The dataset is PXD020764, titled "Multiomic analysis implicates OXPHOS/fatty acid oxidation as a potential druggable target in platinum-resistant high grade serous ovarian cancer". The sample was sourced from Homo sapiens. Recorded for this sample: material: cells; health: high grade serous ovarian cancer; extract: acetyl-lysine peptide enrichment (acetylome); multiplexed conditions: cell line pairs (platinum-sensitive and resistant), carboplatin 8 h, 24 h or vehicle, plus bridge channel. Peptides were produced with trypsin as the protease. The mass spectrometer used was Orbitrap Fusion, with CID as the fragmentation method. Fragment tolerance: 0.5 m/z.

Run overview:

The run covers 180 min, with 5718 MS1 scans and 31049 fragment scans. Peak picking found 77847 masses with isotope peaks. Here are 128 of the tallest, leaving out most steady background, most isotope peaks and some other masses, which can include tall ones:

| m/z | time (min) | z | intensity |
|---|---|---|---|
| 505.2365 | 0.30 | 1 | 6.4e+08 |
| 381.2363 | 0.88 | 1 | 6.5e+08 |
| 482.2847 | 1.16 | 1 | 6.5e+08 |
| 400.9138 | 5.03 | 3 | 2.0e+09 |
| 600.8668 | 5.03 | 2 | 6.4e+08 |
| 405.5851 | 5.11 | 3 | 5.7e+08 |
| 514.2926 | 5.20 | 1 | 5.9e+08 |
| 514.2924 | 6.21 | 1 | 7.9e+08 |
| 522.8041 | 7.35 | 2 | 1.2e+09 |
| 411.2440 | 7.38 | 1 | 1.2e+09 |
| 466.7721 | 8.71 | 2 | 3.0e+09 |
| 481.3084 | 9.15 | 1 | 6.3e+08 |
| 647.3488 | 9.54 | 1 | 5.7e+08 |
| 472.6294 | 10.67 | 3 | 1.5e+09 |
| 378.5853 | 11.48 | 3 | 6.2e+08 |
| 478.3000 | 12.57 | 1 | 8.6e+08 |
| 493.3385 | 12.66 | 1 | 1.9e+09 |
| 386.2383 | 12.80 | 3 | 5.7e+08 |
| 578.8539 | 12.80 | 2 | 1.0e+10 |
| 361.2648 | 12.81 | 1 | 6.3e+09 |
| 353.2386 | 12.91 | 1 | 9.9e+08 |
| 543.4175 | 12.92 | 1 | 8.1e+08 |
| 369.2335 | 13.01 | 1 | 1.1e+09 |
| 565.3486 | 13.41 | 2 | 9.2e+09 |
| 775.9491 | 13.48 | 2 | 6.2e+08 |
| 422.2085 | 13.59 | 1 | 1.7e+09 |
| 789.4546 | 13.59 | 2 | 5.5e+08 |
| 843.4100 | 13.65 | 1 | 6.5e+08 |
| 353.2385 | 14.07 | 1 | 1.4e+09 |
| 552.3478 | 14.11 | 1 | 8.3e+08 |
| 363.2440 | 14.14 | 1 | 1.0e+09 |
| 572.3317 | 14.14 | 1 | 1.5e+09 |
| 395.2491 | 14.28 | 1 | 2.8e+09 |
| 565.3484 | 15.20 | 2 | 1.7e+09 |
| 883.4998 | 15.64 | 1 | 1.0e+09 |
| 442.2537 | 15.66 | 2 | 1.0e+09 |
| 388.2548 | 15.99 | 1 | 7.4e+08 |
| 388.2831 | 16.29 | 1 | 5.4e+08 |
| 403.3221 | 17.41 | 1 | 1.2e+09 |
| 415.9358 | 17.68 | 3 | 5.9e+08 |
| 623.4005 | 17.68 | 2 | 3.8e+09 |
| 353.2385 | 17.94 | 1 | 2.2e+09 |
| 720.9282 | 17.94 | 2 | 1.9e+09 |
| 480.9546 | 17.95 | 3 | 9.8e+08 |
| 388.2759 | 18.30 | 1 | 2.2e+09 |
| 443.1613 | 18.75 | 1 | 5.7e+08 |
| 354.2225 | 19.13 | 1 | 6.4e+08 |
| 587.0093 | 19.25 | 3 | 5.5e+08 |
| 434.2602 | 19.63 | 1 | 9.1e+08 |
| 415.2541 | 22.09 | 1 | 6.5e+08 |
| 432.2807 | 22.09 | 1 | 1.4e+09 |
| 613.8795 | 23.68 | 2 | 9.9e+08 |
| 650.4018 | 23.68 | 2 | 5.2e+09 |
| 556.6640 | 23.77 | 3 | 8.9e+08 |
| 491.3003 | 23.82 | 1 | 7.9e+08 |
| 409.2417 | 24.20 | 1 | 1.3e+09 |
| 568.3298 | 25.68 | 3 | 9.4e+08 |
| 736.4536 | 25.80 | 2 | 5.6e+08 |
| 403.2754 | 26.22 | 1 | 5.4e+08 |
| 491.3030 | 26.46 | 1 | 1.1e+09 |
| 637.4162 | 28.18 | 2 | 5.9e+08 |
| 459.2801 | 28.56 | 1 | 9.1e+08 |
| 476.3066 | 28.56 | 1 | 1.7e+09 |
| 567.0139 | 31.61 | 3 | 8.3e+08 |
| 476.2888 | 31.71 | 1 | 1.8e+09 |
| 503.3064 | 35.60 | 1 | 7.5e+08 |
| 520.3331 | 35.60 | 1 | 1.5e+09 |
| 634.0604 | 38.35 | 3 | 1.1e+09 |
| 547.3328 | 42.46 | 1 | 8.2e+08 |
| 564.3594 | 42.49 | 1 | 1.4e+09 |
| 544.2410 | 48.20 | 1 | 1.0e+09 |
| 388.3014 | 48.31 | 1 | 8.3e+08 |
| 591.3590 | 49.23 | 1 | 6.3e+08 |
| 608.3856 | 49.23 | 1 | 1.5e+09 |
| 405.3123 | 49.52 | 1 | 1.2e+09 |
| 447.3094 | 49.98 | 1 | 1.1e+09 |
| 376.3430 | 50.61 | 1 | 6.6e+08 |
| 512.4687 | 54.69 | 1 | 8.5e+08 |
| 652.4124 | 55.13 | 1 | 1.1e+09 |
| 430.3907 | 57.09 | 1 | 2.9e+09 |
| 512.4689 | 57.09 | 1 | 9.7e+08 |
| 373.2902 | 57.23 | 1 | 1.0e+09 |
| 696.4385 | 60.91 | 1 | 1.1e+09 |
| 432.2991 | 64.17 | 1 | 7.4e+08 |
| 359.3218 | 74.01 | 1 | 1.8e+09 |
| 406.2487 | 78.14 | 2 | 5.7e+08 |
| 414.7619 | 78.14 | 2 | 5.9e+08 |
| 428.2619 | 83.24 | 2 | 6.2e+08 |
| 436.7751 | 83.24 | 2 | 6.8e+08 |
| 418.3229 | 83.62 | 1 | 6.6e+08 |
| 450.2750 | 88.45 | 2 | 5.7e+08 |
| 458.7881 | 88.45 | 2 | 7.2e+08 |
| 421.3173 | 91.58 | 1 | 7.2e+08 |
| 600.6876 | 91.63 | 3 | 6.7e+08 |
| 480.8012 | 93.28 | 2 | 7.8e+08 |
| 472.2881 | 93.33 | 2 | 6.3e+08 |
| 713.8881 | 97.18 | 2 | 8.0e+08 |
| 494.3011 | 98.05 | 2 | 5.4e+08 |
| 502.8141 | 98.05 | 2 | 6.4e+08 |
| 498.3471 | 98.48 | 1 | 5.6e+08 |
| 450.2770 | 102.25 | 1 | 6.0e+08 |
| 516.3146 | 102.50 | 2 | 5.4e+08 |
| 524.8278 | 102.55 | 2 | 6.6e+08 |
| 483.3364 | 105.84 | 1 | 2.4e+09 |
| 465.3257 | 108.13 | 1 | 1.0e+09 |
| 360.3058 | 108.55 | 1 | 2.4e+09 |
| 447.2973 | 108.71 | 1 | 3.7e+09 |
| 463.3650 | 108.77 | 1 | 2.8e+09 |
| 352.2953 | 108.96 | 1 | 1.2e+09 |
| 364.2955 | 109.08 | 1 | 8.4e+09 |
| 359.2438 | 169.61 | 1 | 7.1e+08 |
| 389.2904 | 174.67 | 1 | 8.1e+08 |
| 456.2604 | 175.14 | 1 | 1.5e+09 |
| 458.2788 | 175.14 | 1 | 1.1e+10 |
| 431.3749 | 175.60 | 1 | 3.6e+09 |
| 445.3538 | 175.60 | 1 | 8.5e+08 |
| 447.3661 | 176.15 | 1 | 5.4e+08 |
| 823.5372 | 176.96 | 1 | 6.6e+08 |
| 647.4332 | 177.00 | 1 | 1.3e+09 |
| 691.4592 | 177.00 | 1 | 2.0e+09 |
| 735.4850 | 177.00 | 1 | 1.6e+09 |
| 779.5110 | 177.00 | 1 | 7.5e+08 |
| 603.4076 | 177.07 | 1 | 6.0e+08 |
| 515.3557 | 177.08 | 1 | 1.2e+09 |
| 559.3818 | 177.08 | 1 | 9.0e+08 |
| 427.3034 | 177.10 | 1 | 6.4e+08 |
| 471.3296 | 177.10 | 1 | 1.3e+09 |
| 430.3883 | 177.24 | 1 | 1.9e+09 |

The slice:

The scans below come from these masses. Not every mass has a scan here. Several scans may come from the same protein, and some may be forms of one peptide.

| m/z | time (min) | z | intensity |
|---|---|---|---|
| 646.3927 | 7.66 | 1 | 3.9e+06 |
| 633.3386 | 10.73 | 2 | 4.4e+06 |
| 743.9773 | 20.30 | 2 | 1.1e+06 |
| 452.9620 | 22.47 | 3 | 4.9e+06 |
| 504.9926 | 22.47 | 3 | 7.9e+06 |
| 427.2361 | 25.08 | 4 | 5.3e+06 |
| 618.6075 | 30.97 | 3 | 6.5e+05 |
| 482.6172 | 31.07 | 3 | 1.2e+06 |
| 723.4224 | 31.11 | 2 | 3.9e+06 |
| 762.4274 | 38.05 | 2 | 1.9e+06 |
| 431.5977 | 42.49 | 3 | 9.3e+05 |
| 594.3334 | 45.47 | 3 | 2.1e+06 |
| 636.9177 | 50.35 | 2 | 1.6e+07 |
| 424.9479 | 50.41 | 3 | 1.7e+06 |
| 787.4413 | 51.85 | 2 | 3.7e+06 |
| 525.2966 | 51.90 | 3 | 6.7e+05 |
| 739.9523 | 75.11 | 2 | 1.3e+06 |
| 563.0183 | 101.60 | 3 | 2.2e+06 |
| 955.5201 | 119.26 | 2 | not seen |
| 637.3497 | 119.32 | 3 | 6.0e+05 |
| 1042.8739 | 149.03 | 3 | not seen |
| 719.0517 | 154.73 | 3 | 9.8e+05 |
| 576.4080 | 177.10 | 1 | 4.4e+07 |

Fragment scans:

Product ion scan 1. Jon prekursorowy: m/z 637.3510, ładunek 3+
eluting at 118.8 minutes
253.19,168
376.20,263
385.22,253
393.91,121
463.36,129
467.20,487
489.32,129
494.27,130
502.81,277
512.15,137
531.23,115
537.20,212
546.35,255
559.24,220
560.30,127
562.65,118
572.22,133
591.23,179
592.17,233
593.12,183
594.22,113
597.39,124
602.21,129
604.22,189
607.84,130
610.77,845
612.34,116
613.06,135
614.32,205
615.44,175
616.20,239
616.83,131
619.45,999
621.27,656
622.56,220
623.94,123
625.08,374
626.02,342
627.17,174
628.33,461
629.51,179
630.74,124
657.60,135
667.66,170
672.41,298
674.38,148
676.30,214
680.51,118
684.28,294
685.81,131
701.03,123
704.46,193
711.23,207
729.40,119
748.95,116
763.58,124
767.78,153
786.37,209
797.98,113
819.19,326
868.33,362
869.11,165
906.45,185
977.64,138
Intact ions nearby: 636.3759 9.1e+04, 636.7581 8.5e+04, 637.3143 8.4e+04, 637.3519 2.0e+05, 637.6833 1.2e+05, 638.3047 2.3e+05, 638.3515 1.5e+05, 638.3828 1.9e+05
Top hit: [+229.1629]-SLNNQFASFIDK[+42.0106]VR
Est. probability: 90%
From: Keratin, type II cytoskeletal 1 (KRT1, P04264) (or a close relative), a common contaminant
Fragment ions: 559.24 is y4, 672.41 is y5, 906.45 is y7, 977.64 is y8, 489.32 is y8^2, 786.37 is b5, 467.20 is b6^2, 502.81 is b7^2, 546.35 is b8^2, 676.30 is b10^2, 868.33 is b13^2, 610.77 is b9-H2O^2, 819.19 is b12^2 or y6

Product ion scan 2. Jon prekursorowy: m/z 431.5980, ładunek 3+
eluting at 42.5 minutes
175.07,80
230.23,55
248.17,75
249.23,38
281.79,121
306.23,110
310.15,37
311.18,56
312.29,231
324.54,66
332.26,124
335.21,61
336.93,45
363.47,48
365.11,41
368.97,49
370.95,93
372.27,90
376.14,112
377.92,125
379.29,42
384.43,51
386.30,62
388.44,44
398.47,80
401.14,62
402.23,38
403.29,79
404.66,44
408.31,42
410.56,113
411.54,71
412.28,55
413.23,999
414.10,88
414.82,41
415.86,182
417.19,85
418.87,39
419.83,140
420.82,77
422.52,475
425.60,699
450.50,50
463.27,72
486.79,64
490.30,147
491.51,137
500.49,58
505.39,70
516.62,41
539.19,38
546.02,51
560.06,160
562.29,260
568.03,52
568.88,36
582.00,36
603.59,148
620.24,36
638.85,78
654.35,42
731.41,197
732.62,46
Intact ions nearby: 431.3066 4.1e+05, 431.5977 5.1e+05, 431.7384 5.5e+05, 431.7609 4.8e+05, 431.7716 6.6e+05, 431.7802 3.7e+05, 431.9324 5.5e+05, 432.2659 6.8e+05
Top hit: [+229.1629]-LFLQHIHR
Est. probability: 99%
From: Rho GTPase-activating protein 35 (ARHGAP35, Q9NRY4)
Fragment ions: 175.07 is y1, 312.29 is y2, 562.29 is y4, 281.79 is y4^2, 490.30 is b2, 731.41 is b4, 560.06 is b7^2, 425.60 is p-H2O^3

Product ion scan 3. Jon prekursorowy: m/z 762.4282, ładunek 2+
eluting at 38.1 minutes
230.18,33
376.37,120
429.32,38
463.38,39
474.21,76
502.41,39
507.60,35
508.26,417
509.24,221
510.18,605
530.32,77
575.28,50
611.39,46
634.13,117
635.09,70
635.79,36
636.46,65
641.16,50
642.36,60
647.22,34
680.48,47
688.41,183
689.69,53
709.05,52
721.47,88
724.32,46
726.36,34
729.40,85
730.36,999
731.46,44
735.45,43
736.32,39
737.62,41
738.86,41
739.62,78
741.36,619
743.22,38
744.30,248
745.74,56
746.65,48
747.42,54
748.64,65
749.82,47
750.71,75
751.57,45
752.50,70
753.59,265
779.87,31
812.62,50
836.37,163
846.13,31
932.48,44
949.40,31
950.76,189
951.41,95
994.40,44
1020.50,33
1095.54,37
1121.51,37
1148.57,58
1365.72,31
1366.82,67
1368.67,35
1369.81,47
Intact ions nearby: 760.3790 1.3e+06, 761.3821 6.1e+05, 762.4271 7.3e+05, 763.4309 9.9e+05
Top hit: [+229.1629]-AQYEDIAQK[+229.1629]
Est. probability: 90%
From: Keratin, type II cytoskeletal 1 (KRT1, P04264) (or a close relative), a common contaminant
Fragment ions: 376.37 is y1, 688.41 is y4, 1095.54 is y7, 429.32 is b2, 721.47 is b4, 836.37 is b5, 949.40 is b6, 1020.50 is b7, 1148.57 is b8, 753.59 is p-H2O^2

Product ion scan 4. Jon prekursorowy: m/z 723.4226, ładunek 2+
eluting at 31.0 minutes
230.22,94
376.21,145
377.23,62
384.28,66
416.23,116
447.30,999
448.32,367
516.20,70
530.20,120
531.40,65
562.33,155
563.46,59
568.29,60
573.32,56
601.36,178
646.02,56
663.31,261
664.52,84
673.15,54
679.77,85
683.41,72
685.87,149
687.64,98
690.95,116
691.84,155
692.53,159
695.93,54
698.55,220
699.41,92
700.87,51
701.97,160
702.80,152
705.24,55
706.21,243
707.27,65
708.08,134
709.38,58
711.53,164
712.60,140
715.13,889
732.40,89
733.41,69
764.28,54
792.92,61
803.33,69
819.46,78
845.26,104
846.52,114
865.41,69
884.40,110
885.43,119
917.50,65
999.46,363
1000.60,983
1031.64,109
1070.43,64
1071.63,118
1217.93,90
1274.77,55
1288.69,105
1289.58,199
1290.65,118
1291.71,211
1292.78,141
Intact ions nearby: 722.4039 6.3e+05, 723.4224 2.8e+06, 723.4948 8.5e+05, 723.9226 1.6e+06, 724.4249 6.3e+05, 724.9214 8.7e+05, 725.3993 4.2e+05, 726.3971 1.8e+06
Top hit: [+229.1629]-GENALK[+42.0106]DAK[+229.1629]
Est. probability: 99%
From: Keratin, type II cytoskeletal 1 (KRT1, P04264) (or a close relative), a common contaminant
Fragment ions: 376.21 is y1, 447.30 is y2, 562.33 is y3, 732.40 is y4, 416.23 is b2, 530.20 is b3, 601.36 is b4, 884.40 is b6, 999.46 is b7, 1070.43 is b8, 573.32 is a4, 448.32 is y2+i, 563.46 is y3+i

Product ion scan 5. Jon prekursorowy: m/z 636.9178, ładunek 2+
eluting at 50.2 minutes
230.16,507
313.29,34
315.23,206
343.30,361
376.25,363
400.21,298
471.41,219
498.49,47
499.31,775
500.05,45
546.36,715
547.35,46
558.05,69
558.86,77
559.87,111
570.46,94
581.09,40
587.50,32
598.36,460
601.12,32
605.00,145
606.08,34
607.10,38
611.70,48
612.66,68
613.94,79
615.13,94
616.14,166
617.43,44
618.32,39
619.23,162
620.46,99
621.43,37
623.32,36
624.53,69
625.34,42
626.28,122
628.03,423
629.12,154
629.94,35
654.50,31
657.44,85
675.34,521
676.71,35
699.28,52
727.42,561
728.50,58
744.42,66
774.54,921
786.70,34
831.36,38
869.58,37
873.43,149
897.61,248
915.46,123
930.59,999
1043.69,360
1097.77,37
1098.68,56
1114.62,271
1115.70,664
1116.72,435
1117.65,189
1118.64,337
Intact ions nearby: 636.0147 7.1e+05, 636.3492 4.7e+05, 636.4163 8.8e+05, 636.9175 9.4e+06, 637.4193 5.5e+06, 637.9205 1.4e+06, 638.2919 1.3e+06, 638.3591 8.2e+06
Top hit: [+229.1629]-LGVVEK[+42.0106]K[+229.1629]
Est. probability: 99%
From: Dihydroxyacetone phosphate acyltransferase (GNPAT, O15228)
Fragment ions: 376.25 is y1, 546.36 is y2, 675.34 is y3, 774.54 is y4, 873.43 is y5, 930.59 is y6, 343.30 is b1, 400.21 is b2, 499.31 is b3, 598.36 is b4, 727.42 is b5, 897.61 is b6, 657.44 is y3-H2O, 315.23 is a1, 471.41 is a3, 869.58 is a6, 628.03 is p-H2O^2, 547.35 is y2+i, 728.50 is b5+i

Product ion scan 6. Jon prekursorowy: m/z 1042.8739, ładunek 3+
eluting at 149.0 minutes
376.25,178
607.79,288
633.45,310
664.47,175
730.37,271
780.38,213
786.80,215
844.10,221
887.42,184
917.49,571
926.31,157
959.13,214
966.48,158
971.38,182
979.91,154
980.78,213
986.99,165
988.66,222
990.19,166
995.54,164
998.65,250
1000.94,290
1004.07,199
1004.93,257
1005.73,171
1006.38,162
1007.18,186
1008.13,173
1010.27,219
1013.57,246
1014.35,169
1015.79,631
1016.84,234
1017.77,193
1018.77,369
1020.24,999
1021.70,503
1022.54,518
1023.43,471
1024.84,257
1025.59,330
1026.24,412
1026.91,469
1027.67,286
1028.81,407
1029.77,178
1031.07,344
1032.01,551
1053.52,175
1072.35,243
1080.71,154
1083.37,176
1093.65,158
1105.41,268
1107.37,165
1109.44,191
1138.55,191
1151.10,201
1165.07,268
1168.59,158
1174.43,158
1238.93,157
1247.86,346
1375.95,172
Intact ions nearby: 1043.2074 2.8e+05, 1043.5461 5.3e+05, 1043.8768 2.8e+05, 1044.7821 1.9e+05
Top hit: [+229.1629]-TC[+57.0215]AHLFTATINLNSANDSWFGSLK[+229.1629]
Est. probability: 99%
From: Tight junction protein 2 (TJP2, Q9UDY2)
Fragment ions: 376.25 is y1, 633.45 is y4, 780.38 is y5, 966.48 is y6, 1053.52 is y7, 1168.59 is y8, 998.65 is y16^2, 730.37 is b11^2, 786.80 is b12^2, 844.10 is b13^2, 887.42 is b14^2, 979.91 is b16^2, 1174.43 is b19^2, 1247.86 is b20^2, 1165.07 is b19-H2O^2

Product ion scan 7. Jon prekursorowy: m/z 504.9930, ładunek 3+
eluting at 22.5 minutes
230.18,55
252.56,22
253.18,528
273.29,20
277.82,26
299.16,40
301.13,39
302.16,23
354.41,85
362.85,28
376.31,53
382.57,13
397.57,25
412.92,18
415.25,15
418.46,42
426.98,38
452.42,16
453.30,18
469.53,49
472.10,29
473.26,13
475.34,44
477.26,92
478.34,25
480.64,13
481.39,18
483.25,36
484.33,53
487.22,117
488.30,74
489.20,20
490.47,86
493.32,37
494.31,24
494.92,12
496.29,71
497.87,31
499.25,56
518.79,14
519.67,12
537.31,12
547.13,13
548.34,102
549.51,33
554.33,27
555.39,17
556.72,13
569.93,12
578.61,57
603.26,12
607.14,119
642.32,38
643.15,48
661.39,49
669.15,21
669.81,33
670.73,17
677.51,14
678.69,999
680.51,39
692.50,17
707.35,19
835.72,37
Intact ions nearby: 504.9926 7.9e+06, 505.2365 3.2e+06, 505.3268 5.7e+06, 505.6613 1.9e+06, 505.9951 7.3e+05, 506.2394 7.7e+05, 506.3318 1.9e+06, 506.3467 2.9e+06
Top hit: [+229.1629]-APRK[+42.0106]QLATK[+229.1629]
Est. probability: 99%
From: Histone H3.1 (H3C1, P68431) (or a close relative)
Fragment ions: 376.31 is y1, 477.26 is y2, 548.34 is y3, 661.39 is y4, 607.14 is y8^2, 301.13 is b1, 554.33 is b3, 362.85 is b4^2, 483.25 is b6^2, 354.41 is b4-NH3^2, 478.34 is y2+i, 549.51 is y3+i

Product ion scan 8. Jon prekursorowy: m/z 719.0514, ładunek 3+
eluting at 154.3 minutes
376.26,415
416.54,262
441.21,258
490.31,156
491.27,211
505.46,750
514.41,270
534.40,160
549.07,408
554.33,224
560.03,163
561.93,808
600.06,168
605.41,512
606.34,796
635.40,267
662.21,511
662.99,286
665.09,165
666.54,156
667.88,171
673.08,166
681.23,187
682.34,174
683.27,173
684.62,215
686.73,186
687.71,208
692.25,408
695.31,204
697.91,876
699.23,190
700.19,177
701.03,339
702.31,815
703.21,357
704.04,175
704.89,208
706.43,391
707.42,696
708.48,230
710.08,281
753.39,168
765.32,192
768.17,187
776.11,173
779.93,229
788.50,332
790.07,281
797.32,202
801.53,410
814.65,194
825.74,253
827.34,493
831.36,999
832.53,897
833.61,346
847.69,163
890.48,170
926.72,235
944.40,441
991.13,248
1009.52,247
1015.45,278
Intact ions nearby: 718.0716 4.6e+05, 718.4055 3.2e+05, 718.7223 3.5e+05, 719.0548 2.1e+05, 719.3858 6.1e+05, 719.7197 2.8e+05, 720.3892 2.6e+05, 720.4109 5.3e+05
Top hit: [+229.1629]-FYSAEISLALNYLHER
Est. probability: 99%
From: Protein kinase C iota type (PRKCI, P41743)
Fragment ions: 441.21 is y3, 554.33 is y4, 831.36 is y6, 944.40 is y7, 1015.45 is y8, 665.09 is y11^2, 765.32 is y13^2, 827.34 is b5, 606.34 is b9^2, 801.53 is b12^2, 926.72 is b14^2, 991.13 is b15^2, 561.93 is b8-H2O^2

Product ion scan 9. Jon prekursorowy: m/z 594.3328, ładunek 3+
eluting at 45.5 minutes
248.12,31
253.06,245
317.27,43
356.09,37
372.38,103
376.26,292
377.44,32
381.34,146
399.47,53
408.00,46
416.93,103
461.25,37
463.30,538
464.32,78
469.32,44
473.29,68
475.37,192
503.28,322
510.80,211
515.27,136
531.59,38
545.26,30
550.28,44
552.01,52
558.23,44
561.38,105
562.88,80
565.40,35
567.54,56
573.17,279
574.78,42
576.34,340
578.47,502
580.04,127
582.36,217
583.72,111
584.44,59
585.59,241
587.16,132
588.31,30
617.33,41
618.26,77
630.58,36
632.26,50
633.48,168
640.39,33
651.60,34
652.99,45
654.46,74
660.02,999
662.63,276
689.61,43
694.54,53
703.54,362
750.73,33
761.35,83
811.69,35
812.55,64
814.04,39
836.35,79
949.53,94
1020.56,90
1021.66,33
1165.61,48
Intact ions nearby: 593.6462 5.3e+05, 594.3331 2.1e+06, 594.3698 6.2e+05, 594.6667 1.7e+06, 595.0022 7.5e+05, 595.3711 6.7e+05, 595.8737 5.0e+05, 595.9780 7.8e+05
Compared with scan 3, this peptide measures about 257.13 Da heavier. Recurring here: scan 3's b5, b6, b7 and y1.
Top hit: [+229.1629]-AQYEDIAQK[+42.0106]SK[+229.1629]
Est. probability: 99%
From: Keratin, type II cytoskeletal 1 (KRT1, P04264) (or a close relative), a common contaminant
Fragment ions: 376.26 is y1, 463.30 is y2, 633.48 is y3, 317.27 is y3^2, 381.34 is y4^2, 416.93 is y5^2, 473.29 is y6^2, 836.35 is b5, 949.53 is b6, 475.37 is b6^2, 1020.56 is b7, 510.80 is b7^2, 574.78 is b8^2, 660.02 is b9^2, 703.54 is b10^2, 377.44 is y1+i, 1021.66 is b7+i

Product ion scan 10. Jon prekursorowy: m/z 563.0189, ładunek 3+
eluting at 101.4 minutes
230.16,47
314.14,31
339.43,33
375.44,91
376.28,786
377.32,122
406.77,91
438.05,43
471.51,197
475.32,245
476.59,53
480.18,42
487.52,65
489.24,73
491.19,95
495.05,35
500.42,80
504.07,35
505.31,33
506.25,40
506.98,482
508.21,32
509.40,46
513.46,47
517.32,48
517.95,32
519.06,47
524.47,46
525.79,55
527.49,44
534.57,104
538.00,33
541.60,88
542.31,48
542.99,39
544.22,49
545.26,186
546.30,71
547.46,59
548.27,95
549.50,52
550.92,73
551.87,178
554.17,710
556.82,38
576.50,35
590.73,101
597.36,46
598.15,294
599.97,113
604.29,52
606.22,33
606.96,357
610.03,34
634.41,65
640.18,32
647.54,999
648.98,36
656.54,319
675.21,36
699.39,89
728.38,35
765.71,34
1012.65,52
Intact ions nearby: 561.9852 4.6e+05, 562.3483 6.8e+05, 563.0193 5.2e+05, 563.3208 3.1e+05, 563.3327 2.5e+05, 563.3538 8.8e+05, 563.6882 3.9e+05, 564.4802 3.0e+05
Top hit: [+229.1629]-VAEK[+42.0106]LEALSVK[+229.1629]
Est. probability: 95%
From: Ran-specific GTPase-activating protein (RANBP1, P43487)
Fragment ions: 376.28 is y1, 475.32 is y2, 699.39 is b4, 406.77 is b5^2, 471.51 is b6^2, 1012.65 is b7, 506.98 is b7^2, 606.96 is b9^2, 656.54 is b10^2, 545.26 is y3-NH3, 554.17 is b8-H2O^2, 647.54 is b10-H2O^2, 377.32 is y1+i, 546.30 is y3-NH3+i

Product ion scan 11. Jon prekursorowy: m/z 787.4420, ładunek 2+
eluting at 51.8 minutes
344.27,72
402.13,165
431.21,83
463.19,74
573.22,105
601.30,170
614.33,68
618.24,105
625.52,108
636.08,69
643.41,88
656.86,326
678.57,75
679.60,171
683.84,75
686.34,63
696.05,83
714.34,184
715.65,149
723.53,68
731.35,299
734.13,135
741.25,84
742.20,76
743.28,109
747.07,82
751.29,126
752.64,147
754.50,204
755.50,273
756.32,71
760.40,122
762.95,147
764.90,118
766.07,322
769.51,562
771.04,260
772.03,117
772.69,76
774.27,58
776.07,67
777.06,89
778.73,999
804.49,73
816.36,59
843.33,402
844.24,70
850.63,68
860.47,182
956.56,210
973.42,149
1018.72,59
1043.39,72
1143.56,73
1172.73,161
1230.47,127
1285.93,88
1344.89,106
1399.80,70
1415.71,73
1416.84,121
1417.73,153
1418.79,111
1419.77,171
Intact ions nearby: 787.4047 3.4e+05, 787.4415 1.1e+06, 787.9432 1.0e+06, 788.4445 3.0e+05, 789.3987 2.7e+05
Top hit: [+229.1629]-NSK[+42.0106]IEISELNR
Est. probability: 99%
From: Keratin, type II cytoskeletal 1 (KRT1, P04264) (or a close relative), a common contaminant
Fragment ions: 402.13 is y3, 618.24 is y5, 731.35 is y6, 860.47 is y7, 973.42 is y8, 1143.56 is y9, 1230.47 is y10, 344.27 is b1, 431.21 is b2, 601.30 is b3, 714.34 is b4, 843.33 is b5, 956.56 is b6, 1043.39 is b7, 1172.73 is b8, 643.41 is b9^2, 1399.80 is b10, 573.22 is a3, 686.34 is a4, 778.73 is p-H2O^2, 844.24 is b5+i

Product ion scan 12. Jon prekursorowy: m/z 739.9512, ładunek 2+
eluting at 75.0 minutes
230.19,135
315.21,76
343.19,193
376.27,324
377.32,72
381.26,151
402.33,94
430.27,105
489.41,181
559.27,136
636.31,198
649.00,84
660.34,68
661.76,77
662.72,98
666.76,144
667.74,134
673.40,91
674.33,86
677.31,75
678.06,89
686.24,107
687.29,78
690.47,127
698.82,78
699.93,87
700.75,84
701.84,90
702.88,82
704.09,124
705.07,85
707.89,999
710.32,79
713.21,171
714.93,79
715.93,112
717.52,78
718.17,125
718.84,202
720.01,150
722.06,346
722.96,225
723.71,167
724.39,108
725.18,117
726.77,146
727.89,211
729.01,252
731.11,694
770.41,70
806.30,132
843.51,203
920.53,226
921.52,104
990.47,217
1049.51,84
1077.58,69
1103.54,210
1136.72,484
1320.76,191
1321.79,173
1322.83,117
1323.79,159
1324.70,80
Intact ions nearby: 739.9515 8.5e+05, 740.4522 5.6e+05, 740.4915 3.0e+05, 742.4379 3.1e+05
Top hit: [+229.1629]-ISENK[+42.0106]FLK[+229.1629]
Est. probability: 99%
From: Poly(A) RNA polymerase, mitochondrial (MTPAP, Q9NVV4)
Fragment ions: 376.27 is y1, 489.41 is y2, 636.31 is y3, 920.53 is y5, 1049.51 is y6, 1136.72 is y7, 343.19 is b1, 430.27 is b2, 559.27 is b3, 673.40 is b4, 843.51 is b5, 990.47 is b6, 1103.54 is b7, 315.21 is a1, 402.33 is a2, 731.11 is p-H2O^2, 377.32 is y1+i, 921.52 is y5+i

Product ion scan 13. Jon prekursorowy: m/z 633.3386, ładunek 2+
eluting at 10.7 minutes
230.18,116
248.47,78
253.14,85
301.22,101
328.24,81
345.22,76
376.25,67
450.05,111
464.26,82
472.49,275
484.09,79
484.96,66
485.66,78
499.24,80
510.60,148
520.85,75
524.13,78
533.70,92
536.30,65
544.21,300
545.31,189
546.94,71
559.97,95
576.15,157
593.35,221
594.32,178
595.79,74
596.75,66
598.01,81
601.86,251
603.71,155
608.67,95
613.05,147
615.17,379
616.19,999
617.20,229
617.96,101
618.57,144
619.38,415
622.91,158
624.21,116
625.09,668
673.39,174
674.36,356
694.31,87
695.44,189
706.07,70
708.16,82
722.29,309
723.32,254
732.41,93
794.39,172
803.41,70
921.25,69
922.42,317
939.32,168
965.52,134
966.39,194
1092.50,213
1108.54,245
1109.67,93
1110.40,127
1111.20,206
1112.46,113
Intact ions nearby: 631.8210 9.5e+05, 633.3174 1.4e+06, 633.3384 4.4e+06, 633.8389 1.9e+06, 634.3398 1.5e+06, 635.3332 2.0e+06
Top hit: [+229.1629]-AYEEAQK[+42.0106]R
Est. probability: 99%
From: Pre-mRNA-splicing factor ATP-dependent RNA helicase DHX16 (DHX16, O60231)
Fragment ions: 345.22 is y2, 544.21 is y4, 673.39 is y5, 965.52 is y7, 301.22 is b1, 464.26 is b2, 593.35 is b3, 722.29 is b4, 921.25 is b6, 328.24 is y2-NH3 or y5-H2O^2, 624.21 is p-H2O^2

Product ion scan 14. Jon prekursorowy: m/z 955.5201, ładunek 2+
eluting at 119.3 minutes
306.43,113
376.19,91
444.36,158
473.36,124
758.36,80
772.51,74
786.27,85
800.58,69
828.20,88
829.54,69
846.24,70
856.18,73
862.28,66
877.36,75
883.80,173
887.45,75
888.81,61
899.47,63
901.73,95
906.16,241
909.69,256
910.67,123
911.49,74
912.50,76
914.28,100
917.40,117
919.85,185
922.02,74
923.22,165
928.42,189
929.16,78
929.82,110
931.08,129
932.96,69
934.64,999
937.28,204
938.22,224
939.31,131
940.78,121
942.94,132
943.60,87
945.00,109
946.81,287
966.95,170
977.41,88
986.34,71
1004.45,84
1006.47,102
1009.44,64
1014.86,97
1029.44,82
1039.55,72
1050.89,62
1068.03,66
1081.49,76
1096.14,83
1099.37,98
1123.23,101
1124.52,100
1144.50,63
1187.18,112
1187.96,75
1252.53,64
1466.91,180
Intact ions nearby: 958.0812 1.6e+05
Top hit: [+229.1629]-SLNNQFASFIDK[+42.0106]VR
Est. probability: 90%
From: Keratin, type II cytoskeletal 1 (KRT1, P04264) (or a close relative), a common contaminant
Fragment ions: 444.36 is y3, 977.41 is y8, 1124.52 is y9, 1252.53 is y10, 786.27 is b5, 1004.45 is b7, 1466.91 is b11, 758.36 is a5, 946.81 is p-H2O^2

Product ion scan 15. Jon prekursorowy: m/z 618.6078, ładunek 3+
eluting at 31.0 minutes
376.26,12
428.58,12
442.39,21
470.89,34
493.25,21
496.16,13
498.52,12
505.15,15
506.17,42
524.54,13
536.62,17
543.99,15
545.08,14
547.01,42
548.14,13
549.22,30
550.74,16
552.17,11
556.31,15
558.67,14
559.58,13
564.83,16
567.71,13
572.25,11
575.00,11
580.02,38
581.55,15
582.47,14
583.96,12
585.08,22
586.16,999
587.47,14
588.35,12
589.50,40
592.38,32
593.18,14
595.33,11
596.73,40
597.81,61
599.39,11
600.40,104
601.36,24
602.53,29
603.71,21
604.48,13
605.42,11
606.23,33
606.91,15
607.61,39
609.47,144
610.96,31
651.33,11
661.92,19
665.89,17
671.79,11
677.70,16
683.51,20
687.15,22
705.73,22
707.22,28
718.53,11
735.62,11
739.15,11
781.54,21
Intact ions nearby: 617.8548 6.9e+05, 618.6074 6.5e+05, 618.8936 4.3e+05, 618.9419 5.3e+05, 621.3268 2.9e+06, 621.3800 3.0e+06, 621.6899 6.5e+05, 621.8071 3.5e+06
Top hit: unassigned

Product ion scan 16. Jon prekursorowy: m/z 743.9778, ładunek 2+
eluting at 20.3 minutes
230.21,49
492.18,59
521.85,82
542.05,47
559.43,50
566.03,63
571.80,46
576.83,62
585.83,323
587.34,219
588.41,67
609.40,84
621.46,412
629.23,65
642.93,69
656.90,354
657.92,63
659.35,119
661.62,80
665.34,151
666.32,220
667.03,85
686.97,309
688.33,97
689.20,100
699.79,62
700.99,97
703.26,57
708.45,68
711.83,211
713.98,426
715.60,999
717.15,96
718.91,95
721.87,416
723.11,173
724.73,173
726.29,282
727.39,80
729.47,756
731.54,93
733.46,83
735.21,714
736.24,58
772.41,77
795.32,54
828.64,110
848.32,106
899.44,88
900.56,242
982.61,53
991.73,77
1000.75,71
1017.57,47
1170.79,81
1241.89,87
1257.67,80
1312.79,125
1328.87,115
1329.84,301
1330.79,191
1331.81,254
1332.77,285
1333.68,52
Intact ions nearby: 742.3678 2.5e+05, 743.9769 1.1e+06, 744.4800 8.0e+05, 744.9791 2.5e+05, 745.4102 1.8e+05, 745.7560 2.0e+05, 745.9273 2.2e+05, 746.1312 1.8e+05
Top hit: [+229.1629]-K[+229.1629]QLATK[+42.0106]AAR
Est. probability: 99%
From: Histone H3.1 (H3C1, P68431) (or a close relative)
Fragment ions: 659.35 is y6, 772.41 is y7, 900.56 is y8, 587.34 is b1, 715.60 is b2, 828.64 is b3, 899.44 is b4, 1000.75 is b5, 1170.79 is b6, 585.83 is b6^2, 1241.89 is b7, 621.46 is b7^2, 1312.79 is b8, 656.90 is b8^2, 982.61 is b5-H2O, 559.43 is a1, 735.21 is p-H2O^2

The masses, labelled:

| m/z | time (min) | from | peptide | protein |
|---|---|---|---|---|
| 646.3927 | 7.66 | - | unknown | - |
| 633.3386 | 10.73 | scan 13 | [+229.1629]-AYEEAQK[+42.0106]R | DHX16 |
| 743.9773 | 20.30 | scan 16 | [+229.1629]-K[+229.1629]QLATK[+42.0106]AAR | H3C1 (or a close relative) |
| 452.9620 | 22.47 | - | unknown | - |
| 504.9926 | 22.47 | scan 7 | [+229.1629]-APRK[+42.0106]QLATK[+229.1629] | H3C1 (or a close relative) |
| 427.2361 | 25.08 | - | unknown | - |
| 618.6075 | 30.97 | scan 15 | unknown | - |
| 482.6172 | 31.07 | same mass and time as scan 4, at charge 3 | [+229.1629]-GENALK[+42.0106]DAK[+229.1629] | KRT1 (or a close relative), a contaminant |
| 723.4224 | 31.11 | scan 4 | [+229.1629]-GENALK[+42.0106]DAK[+229.1629] | KRT1 (or a close relative), a contaminant |
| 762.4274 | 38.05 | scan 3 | [+229.1629]-AQYEDIAQK[+229.1629] | KRT1 (or a close relative), a contaminant |
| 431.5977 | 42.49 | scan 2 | [+229.1629]-LFLQHIHR | ARHGAP35 |
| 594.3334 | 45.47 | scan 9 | [+229.1629]-AQYEDIAQK[+42.0106]SK[+229.1629] | KRT1 (or a close relative), a contaminant |
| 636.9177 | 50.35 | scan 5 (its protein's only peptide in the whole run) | [+229.1629]-LGVVEK[+42.0106]K[+229.1629] | GNPAT (rests on one peptide) |
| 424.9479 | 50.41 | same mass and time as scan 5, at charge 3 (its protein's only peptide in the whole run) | [+229.1629]-LGVVEK[+42.0106]K[+229.1629] | GNPAT (rests on one peptide) |
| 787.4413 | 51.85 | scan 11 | [+229.1629]-NSK[+42.0106]IEISELNR | KRT1 (or a close relative), a contaminant |
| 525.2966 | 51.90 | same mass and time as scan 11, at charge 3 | [+229.1629]-NSK[+42.0106]IEISELNR | KRT1 (or a close relative), a contaminant |
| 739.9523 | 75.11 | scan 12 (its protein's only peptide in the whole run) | [+229.1629]-ISENK[+42.0106]FLK[+229.1629] | MTPAP (rests on one peptide) |
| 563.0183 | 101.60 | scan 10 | [+229.1629]-VAEK[+42.0106]LEALSVK[+229.1629] | RANBP1 |
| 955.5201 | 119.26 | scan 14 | [+229.1629]-SLNNQFASFIDK[+42.0106]VR | KRT1 (or a close relative), a contaminant |
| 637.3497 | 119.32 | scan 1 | [+229.1629]-SLNNQFASFIDK[+42.0106]VR | KRT1 (or a close relative), a contaminant |
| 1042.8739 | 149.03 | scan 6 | [+229.1629]-TC[+57.0215]AHLFTATINLNSANDSWFGSLK[+229.1629] | TJP2 |
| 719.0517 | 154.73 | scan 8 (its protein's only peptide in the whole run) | [+229.1629]-FYSAEISLALNYLHER | PRKCI (rests on one peptide) |
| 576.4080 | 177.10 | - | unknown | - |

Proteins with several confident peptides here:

- Scans 1, 3, 4, 9, 11 and 14: 5 peptides of Keratin, type II cytoskeletal 1 (KRT1, P04264), a common contaminant. These scans cover residues 186-199, 356-366, 393-403 and 433-441 of its 644 residues.
- Scans 7 and 16: 2 peptides of Histone H3.1 (H3C1, P68431). These scans cover residues 16-27 of its 136 residues. Each could also come from a close relative.